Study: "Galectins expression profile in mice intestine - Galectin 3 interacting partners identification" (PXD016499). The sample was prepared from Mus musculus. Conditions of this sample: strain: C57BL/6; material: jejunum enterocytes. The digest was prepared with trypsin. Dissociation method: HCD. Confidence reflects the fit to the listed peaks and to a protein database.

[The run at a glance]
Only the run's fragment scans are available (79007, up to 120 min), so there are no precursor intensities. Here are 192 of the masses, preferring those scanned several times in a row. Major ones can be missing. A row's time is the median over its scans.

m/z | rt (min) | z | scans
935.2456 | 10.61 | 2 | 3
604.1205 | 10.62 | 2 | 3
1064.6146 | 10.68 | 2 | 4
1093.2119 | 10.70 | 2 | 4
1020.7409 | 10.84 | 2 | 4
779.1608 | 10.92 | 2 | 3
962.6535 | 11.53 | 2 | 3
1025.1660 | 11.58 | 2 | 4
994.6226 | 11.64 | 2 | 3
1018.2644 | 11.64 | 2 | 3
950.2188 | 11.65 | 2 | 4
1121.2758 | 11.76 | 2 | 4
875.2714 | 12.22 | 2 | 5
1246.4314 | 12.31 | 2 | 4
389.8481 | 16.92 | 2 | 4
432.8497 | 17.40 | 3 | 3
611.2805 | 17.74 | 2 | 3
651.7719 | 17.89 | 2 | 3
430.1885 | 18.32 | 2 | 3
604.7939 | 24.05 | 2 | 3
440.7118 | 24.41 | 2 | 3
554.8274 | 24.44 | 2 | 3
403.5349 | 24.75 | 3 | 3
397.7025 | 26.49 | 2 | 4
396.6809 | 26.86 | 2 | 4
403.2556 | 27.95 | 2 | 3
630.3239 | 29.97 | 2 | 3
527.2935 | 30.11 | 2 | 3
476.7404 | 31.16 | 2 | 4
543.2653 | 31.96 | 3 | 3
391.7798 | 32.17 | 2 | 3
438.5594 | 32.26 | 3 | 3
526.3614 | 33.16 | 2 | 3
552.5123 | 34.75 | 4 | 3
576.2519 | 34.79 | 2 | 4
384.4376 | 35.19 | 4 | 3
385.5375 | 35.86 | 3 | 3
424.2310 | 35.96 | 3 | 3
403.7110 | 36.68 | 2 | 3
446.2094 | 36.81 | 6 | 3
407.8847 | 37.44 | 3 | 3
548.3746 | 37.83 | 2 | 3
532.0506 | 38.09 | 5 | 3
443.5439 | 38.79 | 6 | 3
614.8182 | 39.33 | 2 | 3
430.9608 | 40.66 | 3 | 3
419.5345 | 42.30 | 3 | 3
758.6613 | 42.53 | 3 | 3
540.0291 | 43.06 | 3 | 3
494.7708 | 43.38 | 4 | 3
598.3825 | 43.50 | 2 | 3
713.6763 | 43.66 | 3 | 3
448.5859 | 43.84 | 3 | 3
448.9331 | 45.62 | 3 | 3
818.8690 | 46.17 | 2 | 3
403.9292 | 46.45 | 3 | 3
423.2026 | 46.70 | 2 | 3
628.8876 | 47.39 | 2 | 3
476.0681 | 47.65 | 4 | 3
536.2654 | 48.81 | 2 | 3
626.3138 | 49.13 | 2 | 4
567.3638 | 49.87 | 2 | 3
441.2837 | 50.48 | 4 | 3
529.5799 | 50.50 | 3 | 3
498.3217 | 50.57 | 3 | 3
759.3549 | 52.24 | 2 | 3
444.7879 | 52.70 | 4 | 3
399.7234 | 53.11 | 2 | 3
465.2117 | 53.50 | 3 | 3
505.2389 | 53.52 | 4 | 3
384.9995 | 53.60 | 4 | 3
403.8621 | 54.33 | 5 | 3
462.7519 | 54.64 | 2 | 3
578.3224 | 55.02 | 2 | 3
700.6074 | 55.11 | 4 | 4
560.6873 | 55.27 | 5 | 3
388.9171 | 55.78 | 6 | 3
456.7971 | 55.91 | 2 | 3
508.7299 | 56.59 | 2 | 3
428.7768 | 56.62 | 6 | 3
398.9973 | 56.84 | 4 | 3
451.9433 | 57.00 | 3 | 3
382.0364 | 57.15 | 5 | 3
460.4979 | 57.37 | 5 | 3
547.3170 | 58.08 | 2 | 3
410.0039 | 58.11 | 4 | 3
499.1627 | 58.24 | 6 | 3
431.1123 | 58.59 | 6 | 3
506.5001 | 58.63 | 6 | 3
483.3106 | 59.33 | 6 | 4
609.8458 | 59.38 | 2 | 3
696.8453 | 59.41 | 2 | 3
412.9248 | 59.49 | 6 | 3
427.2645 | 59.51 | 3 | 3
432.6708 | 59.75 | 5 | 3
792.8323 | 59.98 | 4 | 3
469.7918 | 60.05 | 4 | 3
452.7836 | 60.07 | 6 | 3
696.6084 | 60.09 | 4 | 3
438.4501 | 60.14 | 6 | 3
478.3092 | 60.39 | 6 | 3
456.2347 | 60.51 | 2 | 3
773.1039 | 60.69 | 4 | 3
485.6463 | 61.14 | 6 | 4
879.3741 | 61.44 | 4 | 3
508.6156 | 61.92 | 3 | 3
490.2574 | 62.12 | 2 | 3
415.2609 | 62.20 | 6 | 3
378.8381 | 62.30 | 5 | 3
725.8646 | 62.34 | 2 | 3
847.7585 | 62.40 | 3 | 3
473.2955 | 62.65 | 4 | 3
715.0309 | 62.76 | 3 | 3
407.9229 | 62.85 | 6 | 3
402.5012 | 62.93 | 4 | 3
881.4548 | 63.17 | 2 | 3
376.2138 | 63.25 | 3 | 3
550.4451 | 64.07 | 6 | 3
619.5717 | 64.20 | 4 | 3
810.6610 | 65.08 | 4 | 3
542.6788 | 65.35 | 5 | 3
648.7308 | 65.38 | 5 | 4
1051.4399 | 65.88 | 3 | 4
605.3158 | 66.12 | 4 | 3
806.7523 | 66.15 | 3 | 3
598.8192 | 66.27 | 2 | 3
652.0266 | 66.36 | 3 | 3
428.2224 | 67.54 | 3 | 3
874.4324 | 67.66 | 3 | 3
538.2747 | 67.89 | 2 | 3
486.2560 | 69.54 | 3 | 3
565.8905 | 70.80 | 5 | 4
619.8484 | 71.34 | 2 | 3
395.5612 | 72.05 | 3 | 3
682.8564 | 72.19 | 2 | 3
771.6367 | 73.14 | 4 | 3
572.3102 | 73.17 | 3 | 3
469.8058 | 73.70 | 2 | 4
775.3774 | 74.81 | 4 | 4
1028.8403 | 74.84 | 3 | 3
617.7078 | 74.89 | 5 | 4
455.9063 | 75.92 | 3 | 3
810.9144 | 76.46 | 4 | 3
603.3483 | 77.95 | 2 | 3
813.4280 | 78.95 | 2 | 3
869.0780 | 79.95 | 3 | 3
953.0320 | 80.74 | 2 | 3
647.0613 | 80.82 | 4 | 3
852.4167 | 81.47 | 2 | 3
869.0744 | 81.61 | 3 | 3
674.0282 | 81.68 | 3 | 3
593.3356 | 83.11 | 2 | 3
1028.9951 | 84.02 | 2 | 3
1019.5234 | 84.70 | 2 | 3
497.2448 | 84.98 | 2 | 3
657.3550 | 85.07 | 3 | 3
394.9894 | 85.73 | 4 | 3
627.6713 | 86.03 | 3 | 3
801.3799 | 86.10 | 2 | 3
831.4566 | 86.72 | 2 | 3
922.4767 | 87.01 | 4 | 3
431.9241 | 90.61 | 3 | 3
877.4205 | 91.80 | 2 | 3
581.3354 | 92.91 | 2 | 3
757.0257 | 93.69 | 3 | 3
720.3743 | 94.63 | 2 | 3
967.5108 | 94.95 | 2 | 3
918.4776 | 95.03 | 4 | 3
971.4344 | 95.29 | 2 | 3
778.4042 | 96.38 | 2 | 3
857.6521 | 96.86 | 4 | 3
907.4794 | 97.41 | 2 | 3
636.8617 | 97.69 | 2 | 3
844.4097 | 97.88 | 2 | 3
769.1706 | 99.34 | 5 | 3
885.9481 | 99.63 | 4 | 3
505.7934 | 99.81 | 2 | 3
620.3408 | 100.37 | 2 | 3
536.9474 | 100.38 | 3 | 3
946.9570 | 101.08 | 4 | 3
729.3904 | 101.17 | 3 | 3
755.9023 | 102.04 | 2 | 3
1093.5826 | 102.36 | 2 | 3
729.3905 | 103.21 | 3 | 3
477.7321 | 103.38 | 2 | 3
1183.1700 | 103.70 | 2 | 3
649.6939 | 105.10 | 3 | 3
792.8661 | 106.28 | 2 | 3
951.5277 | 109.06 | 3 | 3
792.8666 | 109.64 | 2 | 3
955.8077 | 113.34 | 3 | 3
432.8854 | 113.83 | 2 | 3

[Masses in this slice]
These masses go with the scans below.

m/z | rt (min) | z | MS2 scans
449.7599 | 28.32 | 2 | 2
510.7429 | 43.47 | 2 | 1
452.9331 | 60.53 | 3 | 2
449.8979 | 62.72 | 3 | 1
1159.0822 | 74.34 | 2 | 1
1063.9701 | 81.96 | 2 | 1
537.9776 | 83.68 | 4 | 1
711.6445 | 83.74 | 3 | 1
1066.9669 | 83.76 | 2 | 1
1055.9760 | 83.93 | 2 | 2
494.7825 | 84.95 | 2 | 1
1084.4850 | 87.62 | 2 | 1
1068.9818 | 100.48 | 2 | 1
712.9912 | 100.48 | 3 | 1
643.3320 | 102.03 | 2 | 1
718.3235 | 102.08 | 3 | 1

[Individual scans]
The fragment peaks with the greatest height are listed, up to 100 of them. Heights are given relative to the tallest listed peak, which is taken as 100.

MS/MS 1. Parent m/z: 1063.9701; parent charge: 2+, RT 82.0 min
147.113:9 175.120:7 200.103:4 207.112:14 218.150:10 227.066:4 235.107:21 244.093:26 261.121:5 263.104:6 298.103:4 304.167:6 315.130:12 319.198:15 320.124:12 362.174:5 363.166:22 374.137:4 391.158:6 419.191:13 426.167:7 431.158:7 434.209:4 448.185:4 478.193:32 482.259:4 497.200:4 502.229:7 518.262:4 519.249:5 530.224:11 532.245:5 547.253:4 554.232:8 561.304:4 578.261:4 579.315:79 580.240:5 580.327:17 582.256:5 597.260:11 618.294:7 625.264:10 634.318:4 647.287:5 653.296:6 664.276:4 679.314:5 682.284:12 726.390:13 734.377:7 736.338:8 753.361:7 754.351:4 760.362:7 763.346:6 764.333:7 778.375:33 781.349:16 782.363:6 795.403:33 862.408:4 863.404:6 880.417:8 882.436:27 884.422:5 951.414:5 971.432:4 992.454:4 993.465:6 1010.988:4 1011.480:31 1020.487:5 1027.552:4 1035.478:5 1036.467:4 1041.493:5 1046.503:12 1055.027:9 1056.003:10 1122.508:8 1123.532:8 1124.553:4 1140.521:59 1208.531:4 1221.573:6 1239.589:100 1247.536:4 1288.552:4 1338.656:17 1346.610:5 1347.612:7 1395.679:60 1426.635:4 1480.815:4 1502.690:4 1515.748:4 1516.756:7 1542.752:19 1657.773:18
Peak identities: no assignments
Top hit: none found

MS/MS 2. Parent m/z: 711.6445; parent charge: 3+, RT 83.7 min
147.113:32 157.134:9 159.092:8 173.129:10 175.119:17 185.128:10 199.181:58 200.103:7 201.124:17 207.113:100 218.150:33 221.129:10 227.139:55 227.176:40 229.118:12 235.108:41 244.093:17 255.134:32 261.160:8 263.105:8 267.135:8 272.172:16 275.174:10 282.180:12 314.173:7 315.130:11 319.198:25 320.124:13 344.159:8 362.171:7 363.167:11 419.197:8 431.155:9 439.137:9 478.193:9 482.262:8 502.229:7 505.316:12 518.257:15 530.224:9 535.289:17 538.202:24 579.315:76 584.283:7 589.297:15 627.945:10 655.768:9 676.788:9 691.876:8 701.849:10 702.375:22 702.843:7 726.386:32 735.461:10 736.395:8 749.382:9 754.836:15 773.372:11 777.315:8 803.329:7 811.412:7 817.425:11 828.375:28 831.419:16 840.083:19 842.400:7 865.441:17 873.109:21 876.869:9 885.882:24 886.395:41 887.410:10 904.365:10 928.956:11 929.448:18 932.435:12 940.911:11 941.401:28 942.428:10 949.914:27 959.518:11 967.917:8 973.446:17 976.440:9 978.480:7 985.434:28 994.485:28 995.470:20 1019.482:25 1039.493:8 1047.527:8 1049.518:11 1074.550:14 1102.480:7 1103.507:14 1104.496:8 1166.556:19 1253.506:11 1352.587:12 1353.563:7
Peak identities:
147.11  y1+
201.12  y2-NH3+
207.11  a2+
218.15  y2+
235.11  b2+
315.13  internal-AQD
319.20  y3+
320.12  internal-DFG
344.16  internal-PYT-H2O
362.17  internal-PYT
363.17  b3+
478.19  b4+
482.26  y4+
579.32  y5+
676.79  y11++
726.39  y6+
754.84  y13++
828.38  y14++
876.87  y15-H2O++
885.88  y15++
940.91  y16-H2O++
941.40  y16-NH3++
949.91  y16++
973.45  y8+
976.44  y17-H2O++
985.43  y17++
1102.48  y9+
1253.51  y10+
1352.59  y11+
Top hit: YAQDFGVVEESC(cam)FPYTAK, carrying a sodium ion in place of a proton (+21.982 Da) at an undetermined site (90%)

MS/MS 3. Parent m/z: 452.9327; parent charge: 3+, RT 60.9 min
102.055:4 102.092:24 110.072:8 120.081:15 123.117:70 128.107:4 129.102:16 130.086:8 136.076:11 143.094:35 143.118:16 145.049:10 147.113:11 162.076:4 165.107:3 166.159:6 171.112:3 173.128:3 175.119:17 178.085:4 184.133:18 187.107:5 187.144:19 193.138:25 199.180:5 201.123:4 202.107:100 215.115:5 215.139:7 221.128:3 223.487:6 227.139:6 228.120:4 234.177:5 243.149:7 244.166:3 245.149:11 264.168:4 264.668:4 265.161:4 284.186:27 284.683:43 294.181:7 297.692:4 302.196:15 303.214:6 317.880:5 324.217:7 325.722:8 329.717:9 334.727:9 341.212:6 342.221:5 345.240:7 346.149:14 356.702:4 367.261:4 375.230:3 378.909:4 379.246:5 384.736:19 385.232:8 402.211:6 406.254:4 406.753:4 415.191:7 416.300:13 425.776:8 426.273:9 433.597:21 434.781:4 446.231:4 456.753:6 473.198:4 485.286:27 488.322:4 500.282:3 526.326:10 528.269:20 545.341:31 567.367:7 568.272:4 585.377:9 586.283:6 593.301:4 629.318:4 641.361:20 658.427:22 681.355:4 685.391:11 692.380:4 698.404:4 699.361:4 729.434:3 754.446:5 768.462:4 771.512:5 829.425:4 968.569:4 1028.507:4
Peak identities:
102.06  imm(E)
129.10  y1-H2O+
130.09  y1-NH3+
147.11  y1+
264.17  y4-H2O++
303.21  y2+
329.72  y5++
406.25  y7-NH3++
406.75  y7-NH3++ isotope
416.30  y3+
545.34  y4+
568.27  b7-H2O+
586.28  b7+
658.43  y5+
681.36  b8-H2O+
699.36  b8+
771.51  y6+
Top hit: LATAGDGLIELRK (85%)

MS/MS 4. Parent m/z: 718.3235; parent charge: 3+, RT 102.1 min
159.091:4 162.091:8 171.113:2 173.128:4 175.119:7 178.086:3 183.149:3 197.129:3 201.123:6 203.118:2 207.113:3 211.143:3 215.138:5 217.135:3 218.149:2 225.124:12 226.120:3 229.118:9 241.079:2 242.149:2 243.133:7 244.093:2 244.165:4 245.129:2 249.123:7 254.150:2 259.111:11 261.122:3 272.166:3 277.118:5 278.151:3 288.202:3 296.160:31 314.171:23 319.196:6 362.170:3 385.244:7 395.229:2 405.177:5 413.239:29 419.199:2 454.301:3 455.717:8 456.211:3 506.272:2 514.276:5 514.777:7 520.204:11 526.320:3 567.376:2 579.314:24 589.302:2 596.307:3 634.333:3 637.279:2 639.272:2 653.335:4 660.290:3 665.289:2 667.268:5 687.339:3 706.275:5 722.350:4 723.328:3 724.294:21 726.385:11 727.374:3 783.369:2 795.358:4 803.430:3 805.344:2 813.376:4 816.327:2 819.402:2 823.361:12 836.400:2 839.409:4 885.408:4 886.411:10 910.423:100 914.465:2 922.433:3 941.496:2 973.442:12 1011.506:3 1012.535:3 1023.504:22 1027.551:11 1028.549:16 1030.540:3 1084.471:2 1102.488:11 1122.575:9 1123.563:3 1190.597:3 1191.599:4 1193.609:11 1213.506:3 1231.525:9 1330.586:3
Against scan 2, the neutral mass is about 20.04 Da heavier. Recurring here: that scan's y2+, y3+, y5+, y6+, y8+ and y9+.
Peak identities:
178.09  a1+
201.12  y2-NH3+
218.15  y2+
249.12  a2+
259.11  b2-H2O+
277.12  b2+
319.20  y3+
362.17  internal-PYT
405.18  b3+
520.20  b4+
579.31  y5+
639.27  a5+
667.27  b5+
706.28  b6-H2O+
724.29  b6+
726.39  y6+
805.34  b7-H2O+
823.36  b7+
886.41  y7+
922.43  b8+
973.44  y8+
1084.47  y9-H2O+
1102.49  y9+
1213.51  y10-H2O+
1231.53  y10+
1330.59  y11+
Top hit: (ac)-YAQDFGVVEESC(cam)FPYTAK (90%)

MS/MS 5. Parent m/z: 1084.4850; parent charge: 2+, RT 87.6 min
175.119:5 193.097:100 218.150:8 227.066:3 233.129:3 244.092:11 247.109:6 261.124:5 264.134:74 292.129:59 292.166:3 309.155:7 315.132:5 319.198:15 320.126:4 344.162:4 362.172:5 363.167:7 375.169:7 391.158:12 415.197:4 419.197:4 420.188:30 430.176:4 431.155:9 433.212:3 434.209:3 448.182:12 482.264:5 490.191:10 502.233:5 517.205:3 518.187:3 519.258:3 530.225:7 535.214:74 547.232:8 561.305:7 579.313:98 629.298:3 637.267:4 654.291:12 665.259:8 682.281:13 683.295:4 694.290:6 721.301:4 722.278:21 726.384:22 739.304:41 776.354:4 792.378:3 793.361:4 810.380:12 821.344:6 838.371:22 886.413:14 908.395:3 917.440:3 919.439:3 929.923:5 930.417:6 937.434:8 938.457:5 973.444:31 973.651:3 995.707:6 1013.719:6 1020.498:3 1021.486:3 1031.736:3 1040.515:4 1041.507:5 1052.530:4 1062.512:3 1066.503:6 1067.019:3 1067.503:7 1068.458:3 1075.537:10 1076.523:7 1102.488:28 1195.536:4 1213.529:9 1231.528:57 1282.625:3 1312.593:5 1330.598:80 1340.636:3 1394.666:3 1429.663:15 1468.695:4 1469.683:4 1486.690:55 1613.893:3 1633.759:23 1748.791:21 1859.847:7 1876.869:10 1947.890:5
Compared with scan 4, the neutral mass is about 15.01 Da heavier. Shared peaks include that scan's y3+, y5+, y6+, y7+, y8+, y9+, y10+ and y11+. Moved by the same mass: that scan's b2+ to 292.13, b3+ to 420.19, b4+ to 535.21, b5+ to 682.28, b6+ to 739.30.
Peak identities:
193.10  a1+
218.15  y2+
233.13  internal-PY-CO
244.09  internal-QD
261.12  internal-PY
264.13  a2+
292.13  b2+
315.13  internal-AQD
319.20  y3+
320.13  internal-DFG
344.16  internal-PYT-H2O
362.17  internal-PYT
391.16  internal-QDF
420.19  b3+
433.21  internal-PYTA
448.18  internal-QDFG
482.26  y4+
517.21  b4-H2O+
518.19  b4-NH3+
535.21  b4+
561.31  y5-H2O+
579.31  y5+
654.29  a5+
665.26  b5-NH3+
682.28  b5+
721.30  b6-H2O+
722.28  b6-NH3+
726.38  y6+
739.30  b6+
810.38  a7+
821.34  b7-NH3+
838.37  b7+
886.41  y7+
919.44  b8-H2O+
929.92  y16-H2O++
930.42  y16-NH3++
937.43  b8+
973.44  y8+
1102.49  y9+
1195.54  b10+
1213.53  y10-H2O+
1231.53  y10+
1312.59  y11-H2O+
1330.60  y11+
1429.66  y12+
1486.69  y13+
1633.76  y14+
1748.79  y15+
1947.89  y17+
Top hit: (cam)-YAQDFGVVEESC(cam)FPYTAK (60%)

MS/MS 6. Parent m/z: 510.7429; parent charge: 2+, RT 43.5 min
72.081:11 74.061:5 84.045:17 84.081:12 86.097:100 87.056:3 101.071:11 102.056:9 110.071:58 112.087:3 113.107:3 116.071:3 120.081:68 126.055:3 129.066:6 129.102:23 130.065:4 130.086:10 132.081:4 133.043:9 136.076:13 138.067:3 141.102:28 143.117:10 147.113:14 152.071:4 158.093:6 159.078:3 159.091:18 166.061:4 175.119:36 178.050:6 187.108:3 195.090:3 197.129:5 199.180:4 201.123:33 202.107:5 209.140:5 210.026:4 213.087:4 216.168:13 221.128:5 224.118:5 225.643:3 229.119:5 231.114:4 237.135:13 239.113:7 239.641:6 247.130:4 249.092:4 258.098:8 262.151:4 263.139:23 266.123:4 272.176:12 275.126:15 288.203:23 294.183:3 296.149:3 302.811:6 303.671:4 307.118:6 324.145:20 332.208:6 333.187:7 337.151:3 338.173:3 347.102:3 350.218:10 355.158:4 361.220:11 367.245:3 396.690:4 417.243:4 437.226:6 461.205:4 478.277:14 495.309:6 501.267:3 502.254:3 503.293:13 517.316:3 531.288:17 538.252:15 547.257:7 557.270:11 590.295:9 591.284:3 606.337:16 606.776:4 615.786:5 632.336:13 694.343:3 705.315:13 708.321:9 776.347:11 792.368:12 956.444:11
Peak identities:
74.06  imm(T)
84.05  imm(E-H2O)
86.10  imm(L/I)
102.06  imm(E)
112.09  imm(R-NH3)
133.04  imm(C(cam))
158.09  y1-NH3+
175.12  y1+
201.12  a2+
229.12  b2+
333.19  y3+
347.10  internal-C(cam)EG
396.69  y7++
503.29  y5+
632.34  y6+
792.37  y7+
Top hit: DLC(cam)EGIGTR (98%)

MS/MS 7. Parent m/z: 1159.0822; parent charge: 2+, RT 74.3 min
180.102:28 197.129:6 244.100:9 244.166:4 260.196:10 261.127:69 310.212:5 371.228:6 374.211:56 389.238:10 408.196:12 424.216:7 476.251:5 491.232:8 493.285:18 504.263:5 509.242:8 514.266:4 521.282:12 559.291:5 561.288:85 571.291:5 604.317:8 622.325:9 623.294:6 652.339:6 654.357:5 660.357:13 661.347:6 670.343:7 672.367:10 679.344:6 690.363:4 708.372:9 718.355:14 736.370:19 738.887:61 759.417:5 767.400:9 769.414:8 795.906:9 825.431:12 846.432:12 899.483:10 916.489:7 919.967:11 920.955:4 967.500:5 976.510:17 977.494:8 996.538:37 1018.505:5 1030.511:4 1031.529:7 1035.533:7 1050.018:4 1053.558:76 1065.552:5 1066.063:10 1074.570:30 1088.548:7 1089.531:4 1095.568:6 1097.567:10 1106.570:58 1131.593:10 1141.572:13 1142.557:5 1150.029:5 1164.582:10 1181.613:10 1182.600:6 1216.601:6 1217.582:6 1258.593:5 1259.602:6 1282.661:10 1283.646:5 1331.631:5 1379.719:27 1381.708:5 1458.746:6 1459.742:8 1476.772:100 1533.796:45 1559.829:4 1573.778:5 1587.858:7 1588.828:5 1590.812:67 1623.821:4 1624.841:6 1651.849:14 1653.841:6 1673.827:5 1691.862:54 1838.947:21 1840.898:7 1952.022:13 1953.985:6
Peak identities: no assignments
Top hit: none found

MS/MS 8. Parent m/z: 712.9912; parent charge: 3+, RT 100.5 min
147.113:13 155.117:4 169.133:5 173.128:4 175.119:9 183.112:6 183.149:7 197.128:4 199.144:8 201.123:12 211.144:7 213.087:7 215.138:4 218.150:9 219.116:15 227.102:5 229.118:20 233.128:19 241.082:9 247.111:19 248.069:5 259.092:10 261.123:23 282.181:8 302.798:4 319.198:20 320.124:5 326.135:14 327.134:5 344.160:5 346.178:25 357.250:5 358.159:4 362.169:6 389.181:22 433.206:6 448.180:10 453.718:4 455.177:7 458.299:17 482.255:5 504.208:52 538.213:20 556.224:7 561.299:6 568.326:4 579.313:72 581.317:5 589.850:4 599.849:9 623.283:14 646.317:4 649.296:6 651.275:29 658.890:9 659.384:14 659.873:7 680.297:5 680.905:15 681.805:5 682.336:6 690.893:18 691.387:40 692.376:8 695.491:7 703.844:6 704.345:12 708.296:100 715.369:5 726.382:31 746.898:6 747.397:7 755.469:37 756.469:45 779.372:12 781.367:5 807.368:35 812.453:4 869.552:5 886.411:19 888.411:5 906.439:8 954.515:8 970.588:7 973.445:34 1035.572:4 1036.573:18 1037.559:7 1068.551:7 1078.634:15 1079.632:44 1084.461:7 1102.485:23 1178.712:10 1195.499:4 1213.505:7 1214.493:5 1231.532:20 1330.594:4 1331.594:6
Compared with scan 2, the neutral mass is about 4.04 Da heavier. Recurring here: that scan's y1+, y2+, y3+, y4+, y5+, y6+, y8+ and y9+.
Peak identities:
147.11  y1+
199.14  internal-VV
201.12  y2-NH3+
218.15  y2+
229.12  internal-VE
233.13  a2+
241.08  internal-EE-H2O
248.07  internal-SC(cam)
259.09  internal-EE
261.12  b2+
319.20  y3+
320.12  internal-DFG
344.16  internal-PYT-H2O
358.16  internal-VEE
362.17  internal-PYT
389.18  b3+
433.21  internal-PYTA
448.18  internal-QDFG
482.26  y4+
504.21  b4+
561.30  y5-H2O+
579.31  y5+
623.28  a5+
651.28  b5+
708.30  b6+
726.38  y6+
779.37  a7+
807.37  b7+
886.41  y7+
906.44  b8+
973.45  y8+
1102.49  y9+
1214.49  y10-NH3+
1231.53  y10+
1330.59  y11+
1331.59  y11+ isotope
Top hit: (+26)-YAQDFGVVEESC(cam)FPYTAK (90%)

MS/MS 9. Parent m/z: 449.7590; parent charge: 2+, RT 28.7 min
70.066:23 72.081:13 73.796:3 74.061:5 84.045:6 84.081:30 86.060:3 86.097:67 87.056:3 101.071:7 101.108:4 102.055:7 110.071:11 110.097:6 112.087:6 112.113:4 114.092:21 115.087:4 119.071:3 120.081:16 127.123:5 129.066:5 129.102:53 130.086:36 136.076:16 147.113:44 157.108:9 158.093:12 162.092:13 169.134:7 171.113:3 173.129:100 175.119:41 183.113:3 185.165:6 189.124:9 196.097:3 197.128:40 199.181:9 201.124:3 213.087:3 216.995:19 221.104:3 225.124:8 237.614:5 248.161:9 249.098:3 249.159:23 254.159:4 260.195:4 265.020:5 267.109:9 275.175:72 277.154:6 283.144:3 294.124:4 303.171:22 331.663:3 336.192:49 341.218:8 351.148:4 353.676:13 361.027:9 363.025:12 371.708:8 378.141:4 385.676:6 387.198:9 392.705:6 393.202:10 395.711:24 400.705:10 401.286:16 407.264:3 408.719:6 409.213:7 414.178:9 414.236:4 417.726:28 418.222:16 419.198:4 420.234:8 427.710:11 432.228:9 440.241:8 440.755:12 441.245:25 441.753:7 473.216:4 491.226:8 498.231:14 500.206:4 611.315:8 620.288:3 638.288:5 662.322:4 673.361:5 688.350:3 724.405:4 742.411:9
Peak identities:
70.07  imm(P)
84.05  imm(E-H2O)
86.10  imm(L/I)
102.06  imm(E)
112.09  imm(R-NH3)
157.11  y1-H2O+
158.09  y1-NH3+
175.12  y1+
254.16  b2+
371.71  y6++
401.29  y3+
440.76  precursor-H2O++
441.25  precursor-NH3++
498.23  b4+
611.32  b5+
724.41  b6+
742.41  y6+
Top hit: RPEDLIR (95%)

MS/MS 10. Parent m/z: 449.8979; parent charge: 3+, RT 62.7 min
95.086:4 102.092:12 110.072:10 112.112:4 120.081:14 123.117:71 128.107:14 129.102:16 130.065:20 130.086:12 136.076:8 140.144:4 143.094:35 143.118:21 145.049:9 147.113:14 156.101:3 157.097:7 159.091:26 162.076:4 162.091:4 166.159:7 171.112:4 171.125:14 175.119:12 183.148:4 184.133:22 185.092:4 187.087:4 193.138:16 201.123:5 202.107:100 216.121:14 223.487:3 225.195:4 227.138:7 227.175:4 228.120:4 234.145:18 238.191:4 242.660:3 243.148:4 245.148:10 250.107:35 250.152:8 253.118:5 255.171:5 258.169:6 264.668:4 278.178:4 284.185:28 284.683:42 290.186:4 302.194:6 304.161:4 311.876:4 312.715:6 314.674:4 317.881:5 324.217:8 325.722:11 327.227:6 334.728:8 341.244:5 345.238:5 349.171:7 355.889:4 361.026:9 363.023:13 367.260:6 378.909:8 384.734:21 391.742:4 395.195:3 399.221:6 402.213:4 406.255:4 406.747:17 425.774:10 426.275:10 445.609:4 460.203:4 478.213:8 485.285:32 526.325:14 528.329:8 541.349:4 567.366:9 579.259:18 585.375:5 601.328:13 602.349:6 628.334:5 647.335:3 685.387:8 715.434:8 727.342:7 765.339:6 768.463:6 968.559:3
Peak identities: no assignments
Top hit: no confident match

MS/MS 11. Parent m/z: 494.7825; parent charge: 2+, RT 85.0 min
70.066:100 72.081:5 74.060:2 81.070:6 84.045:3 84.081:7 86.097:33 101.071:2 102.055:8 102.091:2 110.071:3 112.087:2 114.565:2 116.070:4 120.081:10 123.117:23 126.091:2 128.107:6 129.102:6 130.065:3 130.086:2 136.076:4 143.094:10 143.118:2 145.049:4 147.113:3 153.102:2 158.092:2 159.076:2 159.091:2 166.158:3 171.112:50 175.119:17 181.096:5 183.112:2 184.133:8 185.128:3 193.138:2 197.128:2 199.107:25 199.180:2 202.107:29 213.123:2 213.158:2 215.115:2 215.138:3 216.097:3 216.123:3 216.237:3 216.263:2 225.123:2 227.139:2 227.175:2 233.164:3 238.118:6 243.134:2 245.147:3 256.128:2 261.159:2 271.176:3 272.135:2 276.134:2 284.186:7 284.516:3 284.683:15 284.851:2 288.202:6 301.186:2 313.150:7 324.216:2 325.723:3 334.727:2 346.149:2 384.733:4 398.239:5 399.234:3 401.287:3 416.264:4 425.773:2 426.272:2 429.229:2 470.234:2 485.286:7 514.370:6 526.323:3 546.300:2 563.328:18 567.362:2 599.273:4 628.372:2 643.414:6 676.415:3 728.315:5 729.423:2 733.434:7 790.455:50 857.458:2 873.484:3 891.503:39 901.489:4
Peak identities:
70.07  imm(P)
74.06  imm(T)
84.05  imm(Q-NH3)
86.10  imm(L/I)
101.07  imm(Q)
112.09  imm(R-NH3)
120.08  imm(F)
158.09  y1-NH3+
159.08  internal-TG
171.11  a2+
175.12  y1+
181.10  b2-H2O+
199.11  b2+
216.10  internal-TGG
233.16  internal-IF-CO
238.12  b3-H2O+
256.13  b3+
261.16  internal-IF
271.18  y2-NH3+
276.13  internal-FQ
288.20  y2+
313.15  b4+
399.23  y3-NH3+
416.26  y3+
546.30  y4-NH3+
563.33  y4+
676.42  y5+
733.43  y6+
790.46  y7+
891.50  y8+
Top hit: PTGGIFQLR (99%)

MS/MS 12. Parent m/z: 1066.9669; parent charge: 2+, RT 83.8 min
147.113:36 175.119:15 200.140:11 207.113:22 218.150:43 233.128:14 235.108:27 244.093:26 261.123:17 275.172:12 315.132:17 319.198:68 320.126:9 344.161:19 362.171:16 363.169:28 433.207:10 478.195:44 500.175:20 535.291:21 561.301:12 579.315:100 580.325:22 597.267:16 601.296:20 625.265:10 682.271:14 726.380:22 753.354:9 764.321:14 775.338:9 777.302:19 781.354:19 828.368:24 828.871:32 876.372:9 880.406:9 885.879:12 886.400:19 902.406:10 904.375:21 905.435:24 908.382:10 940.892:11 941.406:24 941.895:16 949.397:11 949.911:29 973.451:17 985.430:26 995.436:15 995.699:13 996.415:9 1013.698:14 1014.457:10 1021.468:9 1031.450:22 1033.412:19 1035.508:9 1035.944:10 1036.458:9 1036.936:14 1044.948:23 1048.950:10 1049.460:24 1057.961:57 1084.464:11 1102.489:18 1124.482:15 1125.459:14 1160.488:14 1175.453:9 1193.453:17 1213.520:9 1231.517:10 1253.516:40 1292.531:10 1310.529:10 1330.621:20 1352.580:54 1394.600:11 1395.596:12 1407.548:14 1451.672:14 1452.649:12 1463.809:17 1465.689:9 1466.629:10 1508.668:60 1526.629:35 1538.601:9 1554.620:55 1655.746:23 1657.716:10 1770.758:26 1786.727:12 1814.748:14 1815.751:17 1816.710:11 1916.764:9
Same neutral mass as scan 2, at another charge and at about the same time. Shared peaks include scan 2's y8+, y9+, y10+, y11+, y14++, y15++, y16++ and y17++.
Peak identities:
147.11  y1+
200.14  y2-H2O+
207.11  a2+
218.15  y2+
233.13  internal-PY-CO
235.11  b2+
244.09  internal-QD
261.12  internal-PY
315.13  internal-AQD
319.20  y3+
320.13  internal-DFG
344.16  internal-PYT-H2O
362.17  internal-PYT
363.17  b3+
433.21  internal-PYTA
478.20  b4+
561.30  y5-H2O+
579.32  y5+
597.27  a5+
625.27  b5+
682.27  b6+
726.38  y6+
753.35  a7+
764.32  b7-NH3+
781.35  b7+
828.37  y14++
828.87  y14++ isotope
880.41  b8+
885.88  y15++
886.40  y7+
940.89  y16-H2O++
941.41  y16-NH3++
949.91  y16++
973.45  y8+
985.43  y17++
1031.45  b9+
1057.96  precursor-H2O++
1084.46  y9-H2O+
1102.49  y9+
1160.49  b10+
1253.52  y10+
1352.58  y11+
1407.55  b12+
1451.67  y12+
1508.67  y13+
1526.63  a13+
1554.62  b13+
1655.75  y14+
1770.76  y15+
1814.75  b15+
1815.75  b15+ isotope
Top hit: YAQDFGVVEESC(cam)FPYTAK + a sodium ion in place of a proton (+21.982 Da) (site open) (90%)

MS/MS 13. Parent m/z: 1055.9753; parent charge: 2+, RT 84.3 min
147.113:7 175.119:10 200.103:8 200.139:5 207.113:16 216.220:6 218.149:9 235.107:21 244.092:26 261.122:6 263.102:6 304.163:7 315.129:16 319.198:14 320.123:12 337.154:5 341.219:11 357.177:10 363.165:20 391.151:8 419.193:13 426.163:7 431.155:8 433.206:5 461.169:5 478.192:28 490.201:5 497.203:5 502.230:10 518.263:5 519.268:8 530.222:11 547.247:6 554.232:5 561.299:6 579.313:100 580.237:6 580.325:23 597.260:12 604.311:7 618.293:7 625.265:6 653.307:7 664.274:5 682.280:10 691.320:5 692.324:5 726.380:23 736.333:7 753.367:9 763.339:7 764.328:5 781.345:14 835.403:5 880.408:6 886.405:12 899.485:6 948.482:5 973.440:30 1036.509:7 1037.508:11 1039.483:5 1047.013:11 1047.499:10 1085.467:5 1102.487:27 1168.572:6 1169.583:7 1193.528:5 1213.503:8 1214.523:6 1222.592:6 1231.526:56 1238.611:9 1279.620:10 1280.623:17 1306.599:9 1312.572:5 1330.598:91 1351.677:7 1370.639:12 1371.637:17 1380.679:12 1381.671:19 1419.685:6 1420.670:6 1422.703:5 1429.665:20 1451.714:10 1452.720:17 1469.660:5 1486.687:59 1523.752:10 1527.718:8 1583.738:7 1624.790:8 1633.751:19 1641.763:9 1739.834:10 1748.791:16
Relative to scan 2, this peptide measures about 21.98 Da lighter. The peaks in common include scan 2's b4+, y1+, y2+, y3+, y5+, y6+, y8+ and y9+. Moved by the same mass: that scan's y10+ to 1231.53, y11+ to 1330.60.
Peak identities:
147.11  y1+
200.10  internal-AQ
200.14  y2-H2O+
207.11  a2+
218.15  y2+
235.11  b2+
244.09  internal-QD
261.12  internal-PY
263.10  internal-DF
304.16  internal-FGV
315.13  internal-AQD
319.20  y3+
320.12  internal-DFG
363.17  b3+
419.19  internal-DFGV
433.21  internal-PYTA
461.17  b4-NH3+
478.19  b4+
561.30  y5-H2O+
579.31  y5+
625.27  b5+
664.27  b6-H2O+
682.28  b6+
726.38  y6+
763.34  b7-H2O+
764.33  b7-NH3+
781.35  b7+
880.41  b8+
886.41  y7+
973.44  y8+
1085.47  y9-NH3+
1102.49  y9+
1213.50  y10-H2O+
1231.53  y10+
1312.57  y11-H2O+
1330.60  y11+
1429.67  y12+
1469.66  y13-NH3+
1486.69  y13+
1633.75  y14+
1748.79  y15+
Top hit: YAQDFGVVEESC(cam)FPYTAK (99%)

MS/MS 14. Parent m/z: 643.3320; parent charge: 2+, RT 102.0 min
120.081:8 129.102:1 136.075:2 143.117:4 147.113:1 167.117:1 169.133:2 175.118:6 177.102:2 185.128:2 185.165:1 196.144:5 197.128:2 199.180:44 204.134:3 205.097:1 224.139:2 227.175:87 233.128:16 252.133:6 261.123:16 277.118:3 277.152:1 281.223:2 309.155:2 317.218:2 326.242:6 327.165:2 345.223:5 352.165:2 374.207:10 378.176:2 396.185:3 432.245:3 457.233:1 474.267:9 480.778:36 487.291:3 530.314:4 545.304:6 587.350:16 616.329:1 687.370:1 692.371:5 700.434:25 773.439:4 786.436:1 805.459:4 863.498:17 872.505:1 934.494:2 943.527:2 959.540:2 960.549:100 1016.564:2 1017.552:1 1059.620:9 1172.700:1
Peak identities:
120.08  imm(F)
175.12  y1+
177.10  a2+
205.10  b2+
352.17  b3+
545.30  y5+
692.37  y6+
805.46  y7+
934.49  y8+
Top hit: GFFELFPSVSR (90%)

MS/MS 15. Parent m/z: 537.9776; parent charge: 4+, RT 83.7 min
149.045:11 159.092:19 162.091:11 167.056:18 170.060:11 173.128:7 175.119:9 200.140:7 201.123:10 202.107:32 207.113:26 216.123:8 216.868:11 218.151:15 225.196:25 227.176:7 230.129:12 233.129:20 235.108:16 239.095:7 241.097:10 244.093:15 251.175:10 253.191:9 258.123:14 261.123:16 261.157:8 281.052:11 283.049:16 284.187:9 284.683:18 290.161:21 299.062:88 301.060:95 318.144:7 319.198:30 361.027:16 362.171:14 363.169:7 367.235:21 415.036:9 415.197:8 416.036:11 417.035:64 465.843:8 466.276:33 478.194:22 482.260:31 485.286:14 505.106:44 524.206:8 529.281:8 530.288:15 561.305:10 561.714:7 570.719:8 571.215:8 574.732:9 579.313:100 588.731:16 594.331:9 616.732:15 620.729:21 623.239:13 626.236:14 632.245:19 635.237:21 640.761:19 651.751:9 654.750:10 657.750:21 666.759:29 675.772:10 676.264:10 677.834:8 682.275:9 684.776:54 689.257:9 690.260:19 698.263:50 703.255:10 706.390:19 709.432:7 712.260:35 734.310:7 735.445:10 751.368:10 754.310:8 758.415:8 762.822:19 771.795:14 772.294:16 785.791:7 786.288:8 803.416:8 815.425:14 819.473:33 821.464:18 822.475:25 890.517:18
Relative to scan 13, this peptide measures about 37.95 Da heavier. The peaks in common include scan 13's b2+, b3+, b4+, y2+, y3+ and y5+.
Peak identities:
200.14  y2-H2O+
201.12  y2-NH3+
207.11  a2+
218.15  y2+
235.11  b2+
290.16  y5++
319.20  y3+
362.17  internal-PYT
363.17  b3+
478.19  b4+
482.26  y4+
561.31  y5-H2O+
561.71  y9-H2O++
570.72  y9++
579.31  y5+
626.24  y10-H2O++
635.24  y10++
675.77  y11-H2O++
676.26  y11-NH3++
684.78  y11++
734.31  y12++
754.31  y13-NH3++
762.82  y13++
Top hit: YAQDFGVVEESC(cam)FPYTAK and a calcium ion in place of two protons (+37.947 Da), position not fixed by the fragments (90%)

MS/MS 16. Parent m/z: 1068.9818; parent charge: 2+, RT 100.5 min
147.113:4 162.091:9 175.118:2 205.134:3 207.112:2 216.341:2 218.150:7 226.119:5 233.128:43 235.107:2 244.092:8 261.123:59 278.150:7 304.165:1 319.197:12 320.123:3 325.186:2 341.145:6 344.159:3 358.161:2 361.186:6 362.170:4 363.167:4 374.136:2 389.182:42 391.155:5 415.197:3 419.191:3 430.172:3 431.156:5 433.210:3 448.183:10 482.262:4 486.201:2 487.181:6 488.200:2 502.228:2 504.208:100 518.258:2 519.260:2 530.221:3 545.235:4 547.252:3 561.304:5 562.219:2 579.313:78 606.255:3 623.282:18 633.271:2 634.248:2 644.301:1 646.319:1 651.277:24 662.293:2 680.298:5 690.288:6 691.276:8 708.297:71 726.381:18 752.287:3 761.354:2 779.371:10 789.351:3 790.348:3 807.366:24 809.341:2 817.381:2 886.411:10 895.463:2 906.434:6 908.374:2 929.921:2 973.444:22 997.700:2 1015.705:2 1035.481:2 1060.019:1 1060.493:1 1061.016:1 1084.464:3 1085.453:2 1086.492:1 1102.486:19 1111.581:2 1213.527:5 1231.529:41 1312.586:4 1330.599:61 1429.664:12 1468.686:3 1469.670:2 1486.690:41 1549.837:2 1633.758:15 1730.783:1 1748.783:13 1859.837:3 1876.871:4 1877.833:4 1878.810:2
Same neutral mass as scan 8, in a different charge state and at about the same time. The peaks in common include scan 8's y4+, y5+, y6+, y7+, y8+, y9+, y10+ and y11+.
Peak identities:
147.11  y1+
162.09  a1+
218.15  y2+
233.13  a2+
244.09  internal-QD
261.12  b2+
304.17  internal-FGV
319.20  y3+
320.12  internal-DFG
344.16  internal-PYT-H2O
358.16  internal-VEE
361.19  a3+
362.17  internal-PYT
389.18  b3+
419.19  internal-DFGV
433.21  internal-PYTA
448.18  internal-QDFG
482.26  y4+
486.20  b4-H2O+
487.18  b4-NH3+
504.21  b4+
561.30  y5-H2O+
579.31  y5+
623.28  a5+
633.27  b5-H2O+
634.25  b5-NH3+
651.28  b5+
690.29  b6-H2O+
691.28  b6-NH3+
708.30  b6+
726.38  y6+
779.37  a7+
789.35  b7-H2O+
807.37  b7+
817.38  y14++
886.41  y7+
906.43  b8+
929.92  y16-H2O++
973.44  y8+
1035.48  b9+
1085.45  y9-NH3+
1102.49  y9+
1213.53  y10-H2O+
1231.53  y10+
1312.59  y11-H2O+
1330.60  y11+
1429.66  y12+
1468.69  y13-H2O+
1469.67  y13-NH3+
1486.69  y13+
1633.76  y14+
1730.78  y15-H2O+
1748.78  y15+
Top hit: (+26)-YAQDFGVVEESC(cam)FPYTAK (60%)

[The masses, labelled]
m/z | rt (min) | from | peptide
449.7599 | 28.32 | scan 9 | RPEDLIR
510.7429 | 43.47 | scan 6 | DLC(cam)EGIGTR
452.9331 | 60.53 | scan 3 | LATAGDGLIELRK
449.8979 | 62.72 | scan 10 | no label
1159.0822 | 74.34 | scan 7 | no label
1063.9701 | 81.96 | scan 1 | no label
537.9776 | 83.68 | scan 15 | YAQDFGVVEESC(cam)FPYTAK + a calcium ion in place of two protons (+37.947 Da) (site open)
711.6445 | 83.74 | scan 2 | YAQDFGVVEESC(cam)FPYTAK, carrying a sodium ion in place of a proton (+21.982 Da) at an undetermined site
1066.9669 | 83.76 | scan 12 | YAQDFGVVEESC(cam)FPYTAK + a sodium ion in place of a proton (+21.982 Da) (site open)
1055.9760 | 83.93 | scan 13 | YAQDFGVVEESC(cam)FPYTAK
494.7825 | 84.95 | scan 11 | PTGGIFQLR
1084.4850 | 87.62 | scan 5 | (cam)-YAQDFGVVEESC(cam)FPYTAK (uncertain)
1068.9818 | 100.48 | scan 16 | (+26)-YAQDFGVVEESC(cam)FPYTAK (uncertain)
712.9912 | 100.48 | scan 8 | (+26)-YAQDFGVVEESC(cam)FPYTAK
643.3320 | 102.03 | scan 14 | GFFELFPSVSR
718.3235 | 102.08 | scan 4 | (ac)-YAQDFGVVEESC(cam)FPYTAK